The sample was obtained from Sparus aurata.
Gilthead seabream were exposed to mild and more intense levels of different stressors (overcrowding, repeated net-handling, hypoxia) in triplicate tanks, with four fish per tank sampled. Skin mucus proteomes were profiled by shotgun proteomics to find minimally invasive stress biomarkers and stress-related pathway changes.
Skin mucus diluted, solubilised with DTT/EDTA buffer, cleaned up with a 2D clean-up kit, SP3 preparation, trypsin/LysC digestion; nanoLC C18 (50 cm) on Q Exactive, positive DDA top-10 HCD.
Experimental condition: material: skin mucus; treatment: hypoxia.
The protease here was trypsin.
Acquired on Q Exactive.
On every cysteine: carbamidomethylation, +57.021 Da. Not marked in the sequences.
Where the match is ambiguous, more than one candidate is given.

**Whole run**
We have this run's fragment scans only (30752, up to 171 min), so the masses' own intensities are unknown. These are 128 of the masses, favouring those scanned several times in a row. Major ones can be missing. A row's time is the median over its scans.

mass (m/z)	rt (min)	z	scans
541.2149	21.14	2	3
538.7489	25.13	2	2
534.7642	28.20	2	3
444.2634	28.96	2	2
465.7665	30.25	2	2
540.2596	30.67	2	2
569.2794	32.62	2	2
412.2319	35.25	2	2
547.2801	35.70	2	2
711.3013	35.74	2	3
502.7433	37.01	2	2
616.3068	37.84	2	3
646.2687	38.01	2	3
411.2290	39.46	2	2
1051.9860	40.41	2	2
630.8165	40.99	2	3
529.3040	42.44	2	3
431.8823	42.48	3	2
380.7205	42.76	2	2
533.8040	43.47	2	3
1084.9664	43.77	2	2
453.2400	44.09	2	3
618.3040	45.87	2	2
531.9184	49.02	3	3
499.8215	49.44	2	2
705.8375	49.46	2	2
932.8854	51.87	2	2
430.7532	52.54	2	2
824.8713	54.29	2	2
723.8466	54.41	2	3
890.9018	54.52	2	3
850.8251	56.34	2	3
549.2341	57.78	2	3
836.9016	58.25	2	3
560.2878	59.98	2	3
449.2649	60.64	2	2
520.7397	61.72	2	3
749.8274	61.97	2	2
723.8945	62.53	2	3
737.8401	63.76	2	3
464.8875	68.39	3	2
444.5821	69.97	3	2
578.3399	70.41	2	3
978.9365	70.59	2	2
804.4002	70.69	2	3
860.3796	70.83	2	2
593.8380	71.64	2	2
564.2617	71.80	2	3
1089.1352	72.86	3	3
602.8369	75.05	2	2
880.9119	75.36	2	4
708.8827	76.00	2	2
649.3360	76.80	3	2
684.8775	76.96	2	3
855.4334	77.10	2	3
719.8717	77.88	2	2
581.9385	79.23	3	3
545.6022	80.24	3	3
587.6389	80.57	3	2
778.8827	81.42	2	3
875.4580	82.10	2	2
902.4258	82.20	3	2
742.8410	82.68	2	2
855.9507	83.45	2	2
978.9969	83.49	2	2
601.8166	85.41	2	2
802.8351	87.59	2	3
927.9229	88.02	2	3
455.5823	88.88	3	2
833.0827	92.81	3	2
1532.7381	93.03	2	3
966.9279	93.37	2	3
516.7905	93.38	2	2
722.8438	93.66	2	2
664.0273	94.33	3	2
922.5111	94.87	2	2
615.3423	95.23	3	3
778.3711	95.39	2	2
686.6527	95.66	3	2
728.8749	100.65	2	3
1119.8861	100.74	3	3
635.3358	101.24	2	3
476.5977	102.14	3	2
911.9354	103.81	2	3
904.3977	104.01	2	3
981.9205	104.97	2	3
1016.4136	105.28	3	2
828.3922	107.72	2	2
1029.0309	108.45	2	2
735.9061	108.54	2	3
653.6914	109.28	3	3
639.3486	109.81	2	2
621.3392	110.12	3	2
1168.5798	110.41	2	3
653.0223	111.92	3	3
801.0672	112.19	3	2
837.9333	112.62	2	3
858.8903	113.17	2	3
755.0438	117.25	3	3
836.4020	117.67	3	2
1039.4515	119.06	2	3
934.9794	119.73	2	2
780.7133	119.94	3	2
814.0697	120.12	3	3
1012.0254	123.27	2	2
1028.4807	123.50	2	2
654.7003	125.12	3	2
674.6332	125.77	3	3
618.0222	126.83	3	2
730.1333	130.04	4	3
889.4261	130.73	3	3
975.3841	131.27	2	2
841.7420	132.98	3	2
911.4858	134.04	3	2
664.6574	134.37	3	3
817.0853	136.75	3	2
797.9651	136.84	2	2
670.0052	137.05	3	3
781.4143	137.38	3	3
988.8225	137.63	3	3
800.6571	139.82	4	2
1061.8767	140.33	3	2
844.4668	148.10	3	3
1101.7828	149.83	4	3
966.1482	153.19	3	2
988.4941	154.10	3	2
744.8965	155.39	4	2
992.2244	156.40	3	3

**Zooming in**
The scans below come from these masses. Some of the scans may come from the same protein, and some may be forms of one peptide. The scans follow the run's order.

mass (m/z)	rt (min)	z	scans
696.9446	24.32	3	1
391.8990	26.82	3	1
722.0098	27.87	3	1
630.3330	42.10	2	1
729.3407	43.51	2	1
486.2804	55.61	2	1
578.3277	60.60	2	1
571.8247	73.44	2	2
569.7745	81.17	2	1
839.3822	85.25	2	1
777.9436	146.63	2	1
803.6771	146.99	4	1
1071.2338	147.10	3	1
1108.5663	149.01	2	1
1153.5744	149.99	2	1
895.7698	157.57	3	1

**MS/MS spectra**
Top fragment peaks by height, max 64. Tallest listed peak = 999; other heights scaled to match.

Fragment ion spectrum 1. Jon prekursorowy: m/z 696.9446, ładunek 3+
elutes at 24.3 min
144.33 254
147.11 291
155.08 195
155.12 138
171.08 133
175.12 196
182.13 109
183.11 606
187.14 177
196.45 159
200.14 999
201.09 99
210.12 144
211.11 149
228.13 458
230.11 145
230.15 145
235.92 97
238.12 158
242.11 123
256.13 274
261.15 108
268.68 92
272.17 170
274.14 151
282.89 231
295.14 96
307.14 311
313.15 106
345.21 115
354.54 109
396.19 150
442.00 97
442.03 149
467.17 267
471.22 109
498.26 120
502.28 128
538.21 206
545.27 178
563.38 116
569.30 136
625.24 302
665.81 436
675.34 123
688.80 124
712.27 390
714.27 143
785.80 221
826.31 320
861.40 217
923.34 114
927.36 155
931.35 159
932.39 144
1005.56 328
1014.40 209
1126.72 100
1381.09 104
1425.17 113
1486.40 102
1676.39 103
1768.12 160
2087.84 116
Matched peaks:
- y(1), 147.11
- a(2), 200.14
- b(2)-H2O, 210.12
- b(2)-NH3, 211.11
- b(2), 228.13
- int. ATG, 230.11
- int. PGS, 242.11
- y(2), 307.14
- int. PGSA, 313.15
- y(3), 467.17
- int. PGSATG, 471.22
- y(4), 538.21
- y(5), 625.24
- y(6), 712.27
- y(7), 826.31
- y(8), 927.36
- y(18)^2+, 931.35
- y(9), 1014.40
Assignment: QVPGSATGGCCSTNSSACCK [99%]

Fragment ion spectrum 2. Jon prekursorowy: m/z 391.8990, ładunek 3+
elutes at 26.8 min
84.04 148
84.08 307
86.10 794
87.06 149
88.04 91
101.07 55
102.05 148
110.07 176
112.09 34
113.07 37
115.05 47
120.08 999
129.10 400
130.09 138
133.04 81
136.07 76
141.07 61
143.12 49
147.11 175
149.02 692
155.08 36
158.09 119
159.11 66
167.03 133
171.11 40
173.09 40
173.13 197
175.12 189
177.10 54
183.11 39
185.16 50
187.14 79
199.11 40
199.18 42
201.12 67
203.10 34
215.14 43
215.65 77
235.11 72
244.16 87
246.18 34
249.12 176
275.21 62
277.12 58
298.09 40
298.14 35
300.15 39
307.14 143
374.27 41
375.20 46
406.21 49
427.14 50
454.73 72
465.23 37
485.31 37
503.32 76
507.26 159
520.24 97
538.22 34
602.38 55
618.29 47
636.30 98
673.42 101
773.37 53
Matched peaks:
- immonium E-H2O, 84.04
- immonium K-NH3, 84.08
- immonium L/I, 86.10
- a(1), 87.06
- immonium E, 102.05
- y(1)-H2O, 129.10
- y(1)-NH3, 130.09
- y(1), 147.11
- a(2), 158.09
- y(2), 275.21
- int. AVE, 300.15
- y(3), 374.27
- y(4)-H2O, 485.31
- y(4), 503.32
- y(5), 602.38
- y(6), 673.42
Assignment: NATTIAVEVKK [99%]

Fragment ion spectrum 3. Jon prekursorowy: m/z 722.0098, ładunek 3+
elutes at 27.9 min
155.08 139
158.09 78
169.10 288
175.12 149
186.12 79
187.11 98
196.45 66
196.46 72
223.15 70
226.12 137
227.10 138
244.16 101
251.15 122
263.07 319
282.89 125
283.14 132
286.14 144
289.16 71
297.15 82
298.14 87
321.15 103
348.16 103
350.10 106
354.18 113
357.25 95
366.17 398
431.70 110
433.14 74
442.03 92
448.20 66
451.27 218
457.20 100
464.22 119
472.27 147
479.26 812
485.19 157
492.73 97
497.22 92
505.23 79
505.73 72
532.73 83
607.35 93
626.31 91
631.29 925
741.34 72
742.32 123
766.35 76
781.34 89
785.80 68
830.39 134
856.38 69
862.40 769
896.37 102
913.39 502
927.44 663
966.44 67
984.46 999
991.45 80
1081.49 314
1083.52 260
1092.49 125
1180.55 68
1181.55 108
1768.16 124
Matched peaks:
- int. GP, 155.08
- int. PA, 169.10
- int. GK, 186.12
- int. QP, 226.12
- int. PE, 227.10
- b(3)-H2O, 283.14
- int. PAQ, 297.15
- int. PEA, 298.14
- int. GPAQ, 354.18
- b(10)-H2O^2+, 448.20
- b(10)^2+, 457.20
- y(8)^2+, 464.22
- int. PEEE, 485.19
- y(9)^2+, 492.73
- b(11)^2+, 505.73
- b(12)-NH3^2+, 532.73
- y(12)^2+, 626.31
- y(5), 631.29
- y(6)-H2O, 741.34
- y(6)-NH3, 742.32
- b(8)-H2O, 781.34
- y(7), 830.39
- b(9), 856.38
- b(10)-NH3, 896.37
- b(10), 913.39
- y(8), 927.44
- y(9)-H2O, 966.44
- y(9), 984.46
- b(12), 1081.49
- y(10), 1083.52
- b(13), 1180.55
Assignment: DGKPEASNGGPAVGPAQPEEEK [90%]
Probably co-isolated: M(ox)DSTEPPYSENR, charge 2, m/z 721.30; its peaks: y(1) 175.12, b(2) 263.07, y(2) 289.16, b(3) 350.10, y(4) 505.23, y(7) 862.40, y(8) 991.45, y(9) 1092.49

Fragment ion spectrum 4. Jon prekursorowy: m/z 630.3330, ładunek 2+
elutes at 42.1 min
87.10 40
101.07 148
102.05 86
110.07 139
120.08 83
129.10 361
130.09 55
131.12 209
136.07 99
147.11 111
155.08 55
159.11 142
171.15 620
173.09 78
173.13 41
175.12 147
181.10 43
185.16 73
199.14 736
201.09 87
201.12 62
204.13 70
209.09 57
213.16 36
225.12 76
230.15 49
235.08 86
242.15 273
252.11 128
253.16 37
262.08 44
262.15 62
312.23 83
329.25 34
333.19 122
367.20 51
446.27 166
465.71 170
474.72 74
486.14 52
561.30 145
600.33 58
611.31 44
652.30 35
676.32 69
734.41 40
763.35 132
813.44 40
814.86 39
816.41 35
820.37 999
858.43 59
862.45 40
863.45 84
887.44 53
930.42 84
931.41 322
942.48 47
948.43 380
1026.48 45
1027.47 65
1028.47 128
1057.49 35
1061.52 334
Matched peaks:
- immonium Q, 101.07
- a(2), 171.15
- y(1), 175.12
- int. VI-CO, 185.16
- b(2), 199.14
- int. VI, 213.16
- int. IQ, 242.15
- y(2), 262.15
- b(3), 312.23
- y(3), 333.19
- y(4), 446.27
- y(9)-H2O^2+, 465.71
- y(9)^2+, 474.72
- y(5), 561.30
- y(6), 676.32
- y(7), 763.35
- y(8), 820.37
- y(9)-H2O, 930.42
- y(9)-NH3, 931.41
- y(9), 948.43
- y(10), 1061.52
Assignment: VVIQGSDDIASR [99%]

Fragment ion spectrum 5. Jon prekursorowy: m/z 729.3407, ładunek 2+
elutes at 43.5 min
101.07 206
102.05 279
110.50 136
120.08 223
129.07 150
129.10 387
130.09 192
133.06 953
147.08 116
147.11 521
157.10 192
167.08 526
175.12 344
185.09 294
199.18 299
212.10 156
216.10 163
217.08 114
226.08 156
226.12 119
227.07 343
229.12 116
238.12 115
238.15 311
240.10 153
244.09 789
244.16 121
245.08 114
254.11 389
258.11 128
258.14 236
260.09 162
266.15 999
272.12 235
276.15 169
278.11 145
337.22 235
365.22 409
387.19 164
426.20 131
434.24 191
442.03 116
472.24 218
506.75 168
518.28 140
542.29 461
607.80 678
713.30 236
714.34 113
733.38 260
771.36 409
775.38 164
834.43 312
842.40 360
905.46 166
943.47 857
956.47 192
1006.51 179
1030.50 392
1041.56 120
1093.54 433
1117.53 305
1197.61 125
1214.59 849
Matched peaks:
- immonium Q, 101.07
- immonium E, 102.05
- y(1)-H2O, 129.10
- y(1)-NH3, 130.09
- y(1), 147.11
- a(2), 216.10
- b(2)-H2O, 226.08
- b(2)-NH3, 227.07
- b(2), 244.09
- int. PSS-H2O, 254.11
- y(2)-H2O, 258.14
- int. PSS, 272.12
- y(2), 276.15
- y(3)-H2O, 387.19
- int. PAEQ, 426.20
- y(8)^2+, 472.24
- y(9)-H2O^2+, 506.75
- y(4), 518.28
- y(11)^2+, 607.80
- y(6), 775.38
- y(8), 943.47
- y(9), 1030.50
- y(10), 1117.53
- y(11), 1214.59
Assignment: DQPSSPAEQLEEK [99%]

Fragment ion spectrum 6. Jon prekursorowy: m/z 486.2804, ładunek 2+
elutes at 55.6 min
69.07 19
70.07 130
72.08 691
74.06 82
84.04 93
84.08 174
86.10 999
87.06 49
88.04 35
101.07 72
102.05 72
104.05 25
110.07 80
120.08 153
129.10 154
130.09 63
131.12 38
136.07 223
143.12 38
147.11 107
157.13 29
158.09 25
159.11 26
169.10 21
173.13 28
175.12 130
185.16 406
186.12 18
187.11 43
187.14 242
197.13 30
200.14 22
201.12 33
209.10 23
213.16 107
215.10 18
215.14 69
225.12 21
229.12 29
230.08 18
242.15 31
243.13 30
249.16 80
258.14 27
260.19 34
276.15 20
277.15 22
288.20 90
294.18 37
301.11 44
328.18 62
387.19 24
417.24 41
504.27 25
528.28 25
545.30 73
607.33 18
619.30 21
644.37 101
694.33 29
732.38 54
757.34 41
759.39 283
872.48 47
Matched peaks:
- immonium V, 72.08
- immonium E-H2O, 84.04
- immonium L/I, 86.10
- immonium D, 88.04
- immonium Q, 101.07
- immonium E, 102.05
- y(1)-NH3, 158.09
- y(1), 175.12
- a(2), 185.16
- int. DV-CO, 187.11
- int. LD-CO, 201.12
- b(2), 213.16
- int. DV, 215.10
- int. EI-CO, 215.14
- int. EI-H2O, 225.12
- int. LD, 229.12
- int. EI, 243.13
- y(2), 288.20
- b(3), 328.18
- y(3), 417.24
- y(4)-NH3, 528.28
- y(4), 545.30
- y(5), 644.37
- y(6), 759.39
- y(7), 872.48
Assignment: VLDVQEIR [99%]

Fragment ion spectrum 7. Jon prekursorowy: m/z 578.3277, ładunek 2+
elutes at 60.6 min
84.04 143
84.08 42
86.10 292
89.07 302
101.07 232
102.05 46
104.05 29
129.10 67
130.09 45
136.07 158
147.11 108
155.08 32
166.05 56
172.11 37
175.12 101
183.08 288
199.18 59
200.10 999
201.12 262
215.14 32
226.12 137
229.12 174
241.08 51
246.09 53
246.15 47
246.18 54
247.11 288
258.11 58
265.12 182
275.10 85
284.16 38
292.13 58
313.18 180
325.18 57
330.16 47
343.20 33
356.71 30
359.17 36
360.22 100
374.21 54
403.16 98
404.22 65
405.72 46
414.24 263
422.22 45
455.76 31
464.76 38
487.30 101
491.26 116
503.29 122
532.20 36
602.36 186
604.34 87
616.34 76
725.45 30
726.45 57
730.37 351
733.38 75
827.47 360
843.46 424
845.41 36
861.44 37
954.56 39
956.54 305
Matched peaks:
- immonium E-H2O, 84.04
- immonium L/I, 86.10
- immonium Q, 101.07
- immonium E, 102.05
- a(2), 172.11
- y(1), 175.12
- b(2)-NH3, 183.08
- b(2), 200.10
- y(2), 246.15
- b(3), 313.18
- y(3), 374.21
- y(4), 487.30
- y(5), 616.34
- y(6), 730.37
- y(7), 843.46
- y(8), 956.54
Assignment: AQIINELQAR [99%]
Probably co-isolated: EYQELMNVK, charge 2, m/z 577.28; its peaks: y(1) 147.11, y(2) 246.18, y(3) 360.22, y(4) 491.26, y(5) 604.34, y(6) 733.38, y(7) 861.44

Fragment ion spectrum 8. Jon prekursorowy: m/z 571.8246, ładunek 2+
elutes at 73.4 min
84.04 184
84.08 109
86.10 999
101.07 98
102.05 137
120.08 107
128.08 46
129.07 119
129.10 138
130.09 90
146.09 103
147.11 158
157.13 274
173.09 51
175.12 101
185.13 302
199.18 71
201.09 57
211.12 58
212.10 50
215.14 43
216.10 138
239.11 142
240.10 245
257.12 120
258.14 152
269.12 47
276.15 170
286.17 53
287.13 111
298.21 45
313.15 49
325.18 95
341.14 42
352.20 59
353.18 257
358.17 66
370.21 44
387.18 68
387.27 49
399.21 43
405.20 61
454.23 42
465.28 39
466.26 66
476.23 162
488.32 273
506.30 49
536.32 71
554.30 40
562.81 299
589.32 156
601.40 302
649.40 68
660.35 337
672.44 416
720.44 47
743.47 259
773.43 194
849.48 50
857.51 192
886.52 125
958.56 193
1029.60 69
Matched peaks:
- immonium E-H2O, 84.04
- immonium K-NH3, 84.08
- immonium L/I, 86.10
- a(1), 101.07
- immonium E, 102.05
- y(1)-H2O, 129.10
- y(1)-NH3, 130.09
- y(1), 147.11
- int. AE-CO, 173.09
- int. AE, 201.09
- b(2)-H2O, 239.11
- b(2)-NH3, 240.10
- b(2), 257.12
- y(2)-H2O, 258.14
- y(2), 276.15
- int. LLA, 298.21
- b(3)-H2O, 352.20
- b(3)-NH3, 353.18
- b(3), 370.21
- y(3)-H2O, 387.18
- y(3), 405.20
- b(4)-H2O, 465.28
- b(4)-NH3, 466.26
- y(4), 476.23
- b(5)-H2O, 536.32
- prec-H2O^2+, 562.81
- y(5), 589.32
- b(6)-H2O, 649.40
- y(6), 660.35
- b(7)-H2O, 720.44
- y(7), 773.43
- b(8)-H2O, 849.48
- y(8), 886.52
Assignment: QQLLALAEEK [99%]
Probably co-isolated: LATNAAITVLR, charge 2, m/z 571.85; its peaks: y(1) 175.12, b(2) 185.13, b(3) 286.17, y(3) 387.27, y(4) 488.32, y(5) 601.40, y(6) 672.44, y(7) 743.47, y(8) 857.51, y(9) 958.56, y(10) 1029.60

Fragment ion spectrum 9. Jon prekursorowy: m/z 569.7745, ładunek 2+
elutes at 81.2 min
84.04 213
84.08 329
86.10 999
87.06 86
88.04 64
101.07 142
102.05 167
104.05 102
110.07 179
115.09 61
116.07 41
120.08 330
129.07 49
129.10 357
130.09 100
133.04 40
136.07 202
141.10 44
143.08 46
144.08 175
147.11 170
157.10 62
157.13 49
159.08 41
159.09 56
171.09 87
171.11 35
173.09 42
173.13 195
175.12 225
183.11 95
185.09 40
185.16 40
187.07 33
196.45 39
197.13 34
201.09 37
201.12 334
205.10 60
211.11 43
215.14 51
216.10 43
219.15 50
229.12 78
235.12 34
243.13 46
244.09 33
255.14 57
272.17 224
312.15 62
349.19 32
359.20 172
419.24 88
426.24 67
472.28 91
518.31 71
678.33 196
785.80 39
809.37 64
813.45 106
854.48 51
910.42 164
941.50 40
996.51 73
Matched peaks:
- immonium E-H2O, 84.04
- a(1), 102.05
- immonium M, 104.05
- immonium F, 120.08
- immonium C(cam), 133.04
- y(1), 175.12
- a(2), 201.12
- b(2)-H2O, 211.11
- b(2), 229.12
- y(2)-NH3, 255.14
- y(2), 272.17
- b(3)-H2O, 312.15
- y(3), 419.24
- y(4), 518.31
- y(5), 678.33
- y(6), 809.37
- y(7), 910.42
Assignment: EVTMCVFPR [99%]

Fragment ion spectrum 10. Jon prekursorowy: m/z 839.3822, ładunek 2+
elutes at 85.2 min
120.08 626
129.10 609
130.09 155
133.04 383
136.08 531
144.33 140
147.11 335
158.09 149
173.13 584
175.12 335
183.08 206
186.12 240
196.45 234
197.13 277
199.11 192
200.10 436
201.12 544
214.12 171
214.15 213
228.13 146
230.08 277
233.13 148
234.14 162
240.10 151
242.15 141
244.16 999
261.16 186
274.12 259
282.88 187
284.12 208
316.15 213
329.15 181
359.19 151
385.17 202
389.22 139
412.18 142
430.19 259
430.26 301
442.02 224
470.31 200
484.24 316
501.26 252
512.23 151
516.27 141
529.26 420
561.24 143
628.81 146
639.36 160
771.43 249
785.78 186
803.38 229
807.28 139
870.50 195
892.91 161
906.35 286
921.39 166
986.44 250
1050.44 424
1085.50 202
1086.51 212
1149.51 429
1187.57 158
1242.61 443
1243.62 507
Matched peaks:
- y(1)-H2O, 129.10
- y(1)-NH3, 130.09
- y(1), 147.11
- a(2), 173.13
- b(2), 201.12
- y(2), 244.16
- b(3), 316.15
- int. DNV, 329.15
- y(3), 359.19
- b(4)-H2O, 412.18
- b(4), 430.19
- a(5), 501.26
- b(5)-NH3, 512.23
- b(5), 529.26
- y(8), 921.39
- b(9), 986.44
- y(9), 1050.44
- y(10)-CH4SO, 1085.50
- y(10)-CH4SO isotope, 1086.51
- y(10), 1149.51
Assignment: SLDNVVEDNM(ox)SVDPK [99%]

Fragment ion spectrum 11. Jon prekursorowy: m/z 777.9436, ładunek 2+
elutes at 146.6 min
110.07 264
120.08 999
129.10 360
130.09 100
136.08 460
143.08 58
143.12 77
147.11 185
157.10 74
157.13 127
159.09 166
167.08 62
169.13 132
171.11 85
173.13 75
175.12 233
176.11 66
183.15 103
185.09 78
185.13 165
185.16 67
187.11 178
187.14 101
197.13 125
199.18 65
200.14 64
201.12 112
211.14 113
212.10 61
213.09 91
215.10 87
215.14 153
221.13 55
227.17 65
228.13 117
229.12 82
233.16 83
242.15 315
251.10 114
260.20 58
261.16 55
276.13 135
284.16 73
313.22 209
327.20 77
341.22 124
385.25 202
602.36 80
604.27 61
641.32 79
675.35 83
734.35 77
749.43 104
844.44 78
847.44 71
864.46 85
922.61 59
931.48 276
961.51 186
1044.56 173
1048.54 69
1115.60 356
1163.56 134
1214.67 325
Matched peaks:
- a(2), 157.13
- immonium W, 159.09
- y(1), 175.12
- b(2), 185.13
- int. AGV, 228.13
- b(3), 242.15
- a(4), 313.22
- int. AGVV, 327.20
- b(4), 341.22
- y(3), 385.25
- y(6), 844.44
- y(7), 931.48
- y(8), 1044.56
- y(9), 1115.60
- y(10), 1214.67
Assignment: LAGVVALSCWLPLR [99%]

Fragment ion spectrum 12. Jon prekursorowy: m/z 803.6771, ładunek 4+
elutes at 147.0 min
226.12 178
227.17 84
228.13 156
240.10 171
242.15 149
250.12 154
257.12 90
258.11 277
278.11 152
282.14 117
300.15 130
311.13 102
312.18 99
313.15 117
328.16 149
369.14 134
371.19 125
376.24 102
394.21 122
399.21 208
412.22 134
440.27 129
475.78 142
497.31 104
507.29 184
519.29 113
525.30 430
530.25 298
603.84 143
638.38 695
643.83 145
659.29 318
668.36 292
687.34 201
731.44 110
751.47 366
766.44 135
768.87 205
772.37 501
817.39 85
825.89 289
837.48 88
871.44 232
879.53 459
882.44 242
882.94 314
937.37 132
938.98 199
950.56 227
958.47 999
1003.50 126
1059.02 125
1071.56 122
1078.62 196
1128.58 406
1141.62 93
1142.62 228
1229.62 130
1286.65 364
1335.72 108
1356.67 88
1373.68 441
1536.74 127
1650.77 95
Matched peaks:
- int. PQ, 226.12
- int. LL, 227.17
- int. LN, 228.13
- int. QE-H2O, 240.10
- int. LQ, 242.15
- int. NY-CO, 250.12
- int. QQ, 257.12
- int. QE, 258.11
- int. NY, 278.11
- y(2), 312.18
- int. PQS, 313.15
- int. QAQ, 328.16
- int. QEL, 371.19
- y(3), 399.21
- int. PQSV, 412.22
- a(5), 497.31
- b(5)-H2O, 507.29
- b(5), 525.30
- y(4), 530.25
- b(6), 638.38
- y(12)^2+, 643.83
- y(5), 659.29
- y(13)^2+, 687.34
- b(7), 751.47
- y(14)^2+, 768.87
- y(6), 772.37
- y(15)-NH3^2+, 817.39
- y(15)^2+, 825.89
- y(7), 871.44
- b(8), 879.53
- y(16)^2+, 882.44
- y(16)^2+ isotope, 882.94
- y(17)^2+, 938.98
- b(9), 950.56
- y(8), 958.47
- y(18)^2+, 1003.50
- y(19)-NH3^2+, 1059.02
- y(9), 1071.56
- b(10), 1078.62
- y(10), 1128.58
- y(11), 1229.62
- y(12), 1286.65
- b(12), 1335.72
- y(13), 1373.68
- y(14), 1536.74
- y(15), 1650.77
Assignment: IPQSVLLQAQQELLNYSGTGISVLEMSHR [90%]; or PIQSVLLQAQQELLNYSGTGISVLEMSHR [10%]

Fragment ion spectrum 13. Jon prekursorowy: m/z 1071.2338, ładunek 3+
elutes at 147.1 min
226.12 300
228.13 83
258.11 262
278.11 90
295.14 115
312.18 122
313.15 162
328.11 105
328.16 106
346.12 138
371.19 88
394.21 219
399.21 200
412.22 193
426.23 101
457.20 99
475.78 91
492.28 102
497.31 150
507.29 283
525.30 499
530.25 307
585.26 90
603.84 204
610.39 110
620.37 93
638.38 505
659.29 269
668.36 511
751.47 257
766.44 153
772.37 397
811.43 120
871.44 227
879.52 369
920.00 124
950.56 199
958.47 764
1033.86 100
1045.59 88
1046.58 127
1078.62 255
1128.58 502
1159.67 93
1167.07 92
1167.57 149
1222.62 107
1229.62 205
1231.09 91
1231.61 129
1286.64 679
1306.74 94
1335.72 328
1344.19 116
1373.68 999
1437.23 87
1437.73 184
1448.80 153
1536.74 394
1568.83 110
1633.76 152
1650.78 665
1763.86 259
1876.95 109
The same neutral mass as scan 12, in a different charge state and at about the same time. The peaks in common include that scan's y(7), y(8), y(10), y(11), y(12), y(13), y(14) and y(15).
Matched peaks:
- int. PQ, 226.12
- int. LN, 228.13
- int. QE, 258.11
- int. NY, 278.11
- int. PQS-H2O, 295.14
- y(2), 312.18
- int. PQS, 313.15
- int. QAQ, 328.16
- int. QEL, 371.19
- y(3), 399.21
- int. PQSV, 412.22
- b(4), 426.23
- int. AQQE, 457.20
- a(5), 497.31
- b(5)-H2O, 507.29
- b(5), 525.30
- y(4), 530.25
- a(6), 610.39
- b(6)-H2O, 620.37
- b(6), 638.38
- y(5), 659.29
- b(7), 751.47
- y(6), 772.37
- y(7), 871.44
- b(8), 879.52
- b(9), 950.56
- y(8), 958.47
- b(10), 1078.62
- y(10), 1128.58
- y(21)^2+, 1167.07
- y(21)^2+ isotope, 1167.57
- y(11), 1229.62
- y(22)^2+, 1231.09
- y(12), 1286.64
- b(12), 1335.72
- y(24)^2+, 1344.19
- y(13), 1373.68
- y(26)^2+, 1437.23
- y(26)^2+ isotope, 1437.73
- b(13), 1448.80
- y(14), 1536.74
- y(15)-NH3, 1633.76
- y(15), 1650.78
- y(16), 1763.86
- y(17), 1876.95
Assignment: IPQSVLLQAQQELLNYSGTGISVLEMSHR [90%]; or PIQSVLLQAQQELLNYSGTGISVLEMSHR [5%]

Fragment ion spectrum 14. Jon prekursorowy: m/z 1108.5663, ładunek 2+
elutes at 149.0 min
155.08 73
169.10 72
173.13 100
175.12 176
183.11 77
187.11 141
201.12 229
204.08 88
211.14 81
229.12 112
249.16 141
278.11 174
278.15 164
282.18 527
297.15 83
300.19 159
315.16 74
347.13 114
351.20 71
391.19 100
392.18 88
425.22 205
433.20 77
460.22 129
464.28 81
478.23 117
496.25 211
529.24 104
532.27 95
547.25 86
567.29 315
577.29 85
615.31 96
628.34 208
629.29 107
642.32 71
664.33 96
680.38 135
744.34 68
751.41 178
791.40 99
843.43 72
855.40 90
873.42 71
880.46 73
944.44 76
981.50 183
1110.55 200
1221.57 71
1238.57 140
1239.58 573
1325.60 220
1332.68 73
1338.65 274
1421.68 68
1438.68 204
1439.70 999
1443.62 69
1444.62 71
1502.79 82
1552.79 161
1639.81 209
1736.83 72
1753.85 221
Matched peaks:
- b(2)-H2O, 169.10
- int. SL-CO, 173.13
- int. SL-H2O, 183.11
- b(2), 187.11
- int. SL, 201.12
- int. VE, 229.12
- int. YN, 278.11
- y(2), 278.15
- b(3)-H2O, 282.18
- int. NSI-H2O, 297.15
- b(3), 300.19
- int. NSI, 315.16
- int. LYN, 391.19
- y(3), 425.22
- int. SLYN, 478.23
- y(4), 496.25
- y(5), 567.29
- b(5), 577.29
- b(6), 664.33
- y(6), 680.38
- y(7), 751.41
- y(8), 880.46
- y(9), 981.50
- y(10), 1110.55
- y(11)-H2O, 1221.57
- y(11), 1239.58
- y(12), 1338.65
- y(13)-H2O, 1421.68
- y(13), 1439.70
- y(14), 1552.79
- y(15), 1639.81
- y(16)-NH3, 1736.83
- y(16), 1753.85
Assignment: VSLYNSITVEETEALAAFMK [99%]

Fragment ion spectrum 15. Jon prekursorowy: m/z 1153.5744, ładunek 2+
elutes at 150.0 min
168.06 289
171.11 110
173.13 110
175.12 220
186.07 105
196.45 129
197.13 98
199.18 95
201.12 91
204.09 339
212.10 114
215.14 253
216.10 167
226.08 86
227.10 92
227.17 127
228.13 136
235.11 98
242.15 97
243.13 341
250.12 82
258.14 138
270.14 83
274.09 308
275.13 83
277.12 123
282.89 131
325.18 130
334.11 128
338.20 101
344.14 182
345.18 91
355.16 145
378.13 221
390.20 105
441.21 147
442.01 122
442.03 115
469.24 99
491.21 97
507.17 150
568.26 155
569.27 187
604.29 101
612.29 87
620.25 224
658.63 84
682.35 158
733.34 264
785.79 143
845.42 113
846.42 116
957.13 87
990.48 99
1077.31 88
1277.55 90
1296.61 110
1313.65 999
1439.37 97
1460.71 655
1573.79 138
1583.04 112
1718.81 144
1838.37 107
Matched peaks:
- a(2), 215.14
- b(2), 243.13
- b(3)-H2O, 338.20
- int. IDD, 344.14
- int. DDF, 378.13
- y(3), 441.21
- int. PASNV, 469.24
- int. IDDF, 491.21
- b(5)-H2O, 568.26
- y(4), 569.27
- y(5), 682.35
- b(6), 733.34
- y(6), 845.42
- b(7), 846.42
- y(11)-NH3, 1296.61
- y(11), 1313.65
- y(12), 1460.71
- y(13), 1573.79
Assignment: ELIDDFIFPASNVYLQYMK [90%]

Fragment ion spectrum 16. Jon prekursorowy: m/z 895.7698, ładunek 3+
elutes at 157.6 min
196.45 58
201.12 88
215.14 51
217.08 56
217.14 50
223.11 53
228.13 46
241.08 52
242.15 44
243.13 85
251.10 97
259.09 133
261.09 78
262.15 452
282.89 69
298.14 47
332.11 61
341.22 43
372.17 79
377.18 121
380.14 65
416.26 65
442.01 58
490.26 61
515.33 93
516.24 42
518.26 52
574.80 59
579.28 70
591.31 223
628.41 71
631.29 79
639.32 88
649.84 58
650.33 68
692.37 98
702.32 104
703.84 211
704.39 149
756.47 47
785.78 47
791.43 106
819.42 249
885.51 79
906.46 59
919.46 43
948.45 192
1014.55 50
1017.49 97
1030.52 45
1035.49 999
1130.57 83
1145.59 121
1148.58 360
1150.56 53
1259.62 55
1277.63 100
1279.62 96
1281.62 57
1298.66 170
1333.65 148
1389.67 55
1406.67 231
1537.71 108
Matched peaks:
- int. IS, 201.12
- int. IT, 215.14
- int. SE, 217.08
- int. EE-H2O, 241.08
- int. IQ, 242.15
- int. EL, 243.13
- int. EE, 259.09
- int. EM, 261.09
- y(2), 262.15
- int. SED, 332.11
- int. ELE, 372.17
- y(3), 377.18
- y(4), 490.26
- b(9)^2+, 518.26
- b(10)^2+, 574.80
- b(5), 579.28
- y(5), 591.31
- b(11)^2+, 639.32
- b(6), 692.37
- b(12)^2+, 703.84
- y(6), 704.39
- b(7), 791.43
- y(7), 819.42
- b(8), 906.46
- y(8), 948.45
- b(9)-H2O, 1017.49
- b(10)-H2O, 1130.57
- b(10), 1148.58
- b(11)-H2O, 1259.62
- b(11), 1277.63
- y(11), 1279.62
- b(12), 1406.67
- b(13), 1537.71
Assignment: EAIQHIVDELEEMISEDITLDSR [99%]

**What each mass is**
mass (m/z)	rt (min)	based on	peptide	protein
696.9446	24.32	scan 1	QVPGSATGGCCSTNSSACCK	AS3MT
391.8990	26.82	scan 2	NATTIAVEVKK	HDLBP
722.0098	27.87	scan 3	DGKPEASNGGPAVGPAQPEEEK	CKLF-like MARVEL transmembrane domain containing 6 (A0A671YQ77)
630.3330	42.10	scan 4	VVIQGSDDIASR	USP9X
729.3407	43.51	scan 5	DQPSSPAEQLEEK	LONP1
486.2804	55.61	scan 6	VLDVQEIR	stat6
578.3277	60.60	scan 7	AQIINELQAR	stat6
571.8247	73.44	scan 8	QQLLALAEEK	HDLBP
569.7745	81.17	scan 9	EVTMCVFPR	PARN
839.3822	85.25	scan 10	SLDNVVEDNM(ox)SVDPK	HDLBP
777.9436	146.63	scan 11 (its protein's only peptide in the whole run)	LAGVVALSCWLPLR	LYPLA1 (rests on one peptide)
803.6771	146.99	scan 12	IPQSVLLQAQQELLNYSGTGISVLEMSHR	PSAT1
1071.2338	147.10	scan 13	IPQSVLLQAQQELLNYSGTGISVLEMSHR	PSAT1
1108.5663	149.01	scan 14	VSLYNSITVEETEALAAFMK	PSAT1
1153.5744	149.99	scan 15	ELIDDFIFPASNVYLQYMK	USP9X
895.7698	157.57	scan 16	EAIQHIVDELEEMISEDITLDSR	HDLBP

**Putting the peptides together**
- Scans 2, 8, 10 and 16: 4 peptides of Vigilin (HDLBP, A0A671VJ82). These scans cover residues 298-308, 718-727, 800-814 and 1116-1138 of its 1274 residues.
- Scans 4 and 15: 2 peptides of ubiquitinyl hydrolase 1 (USP9X, A0A671XWB2). These scans cover residues 794-805 and 1486-1504 of its 2616 residues.
- Scans 6 and 7: 2 peptides of Signal transducer and activator of transcription (stat6, A0A671XTV0). These scans cover residues 153-160 and 341-350 of its 759 residues.
- Scans 12, 13 and 14: 2 peptides of Phosphoserine aminotransferase (PSAT1, A0A671XPG8). These scans cover residues 16-44 and 342-361 of its 368 residues.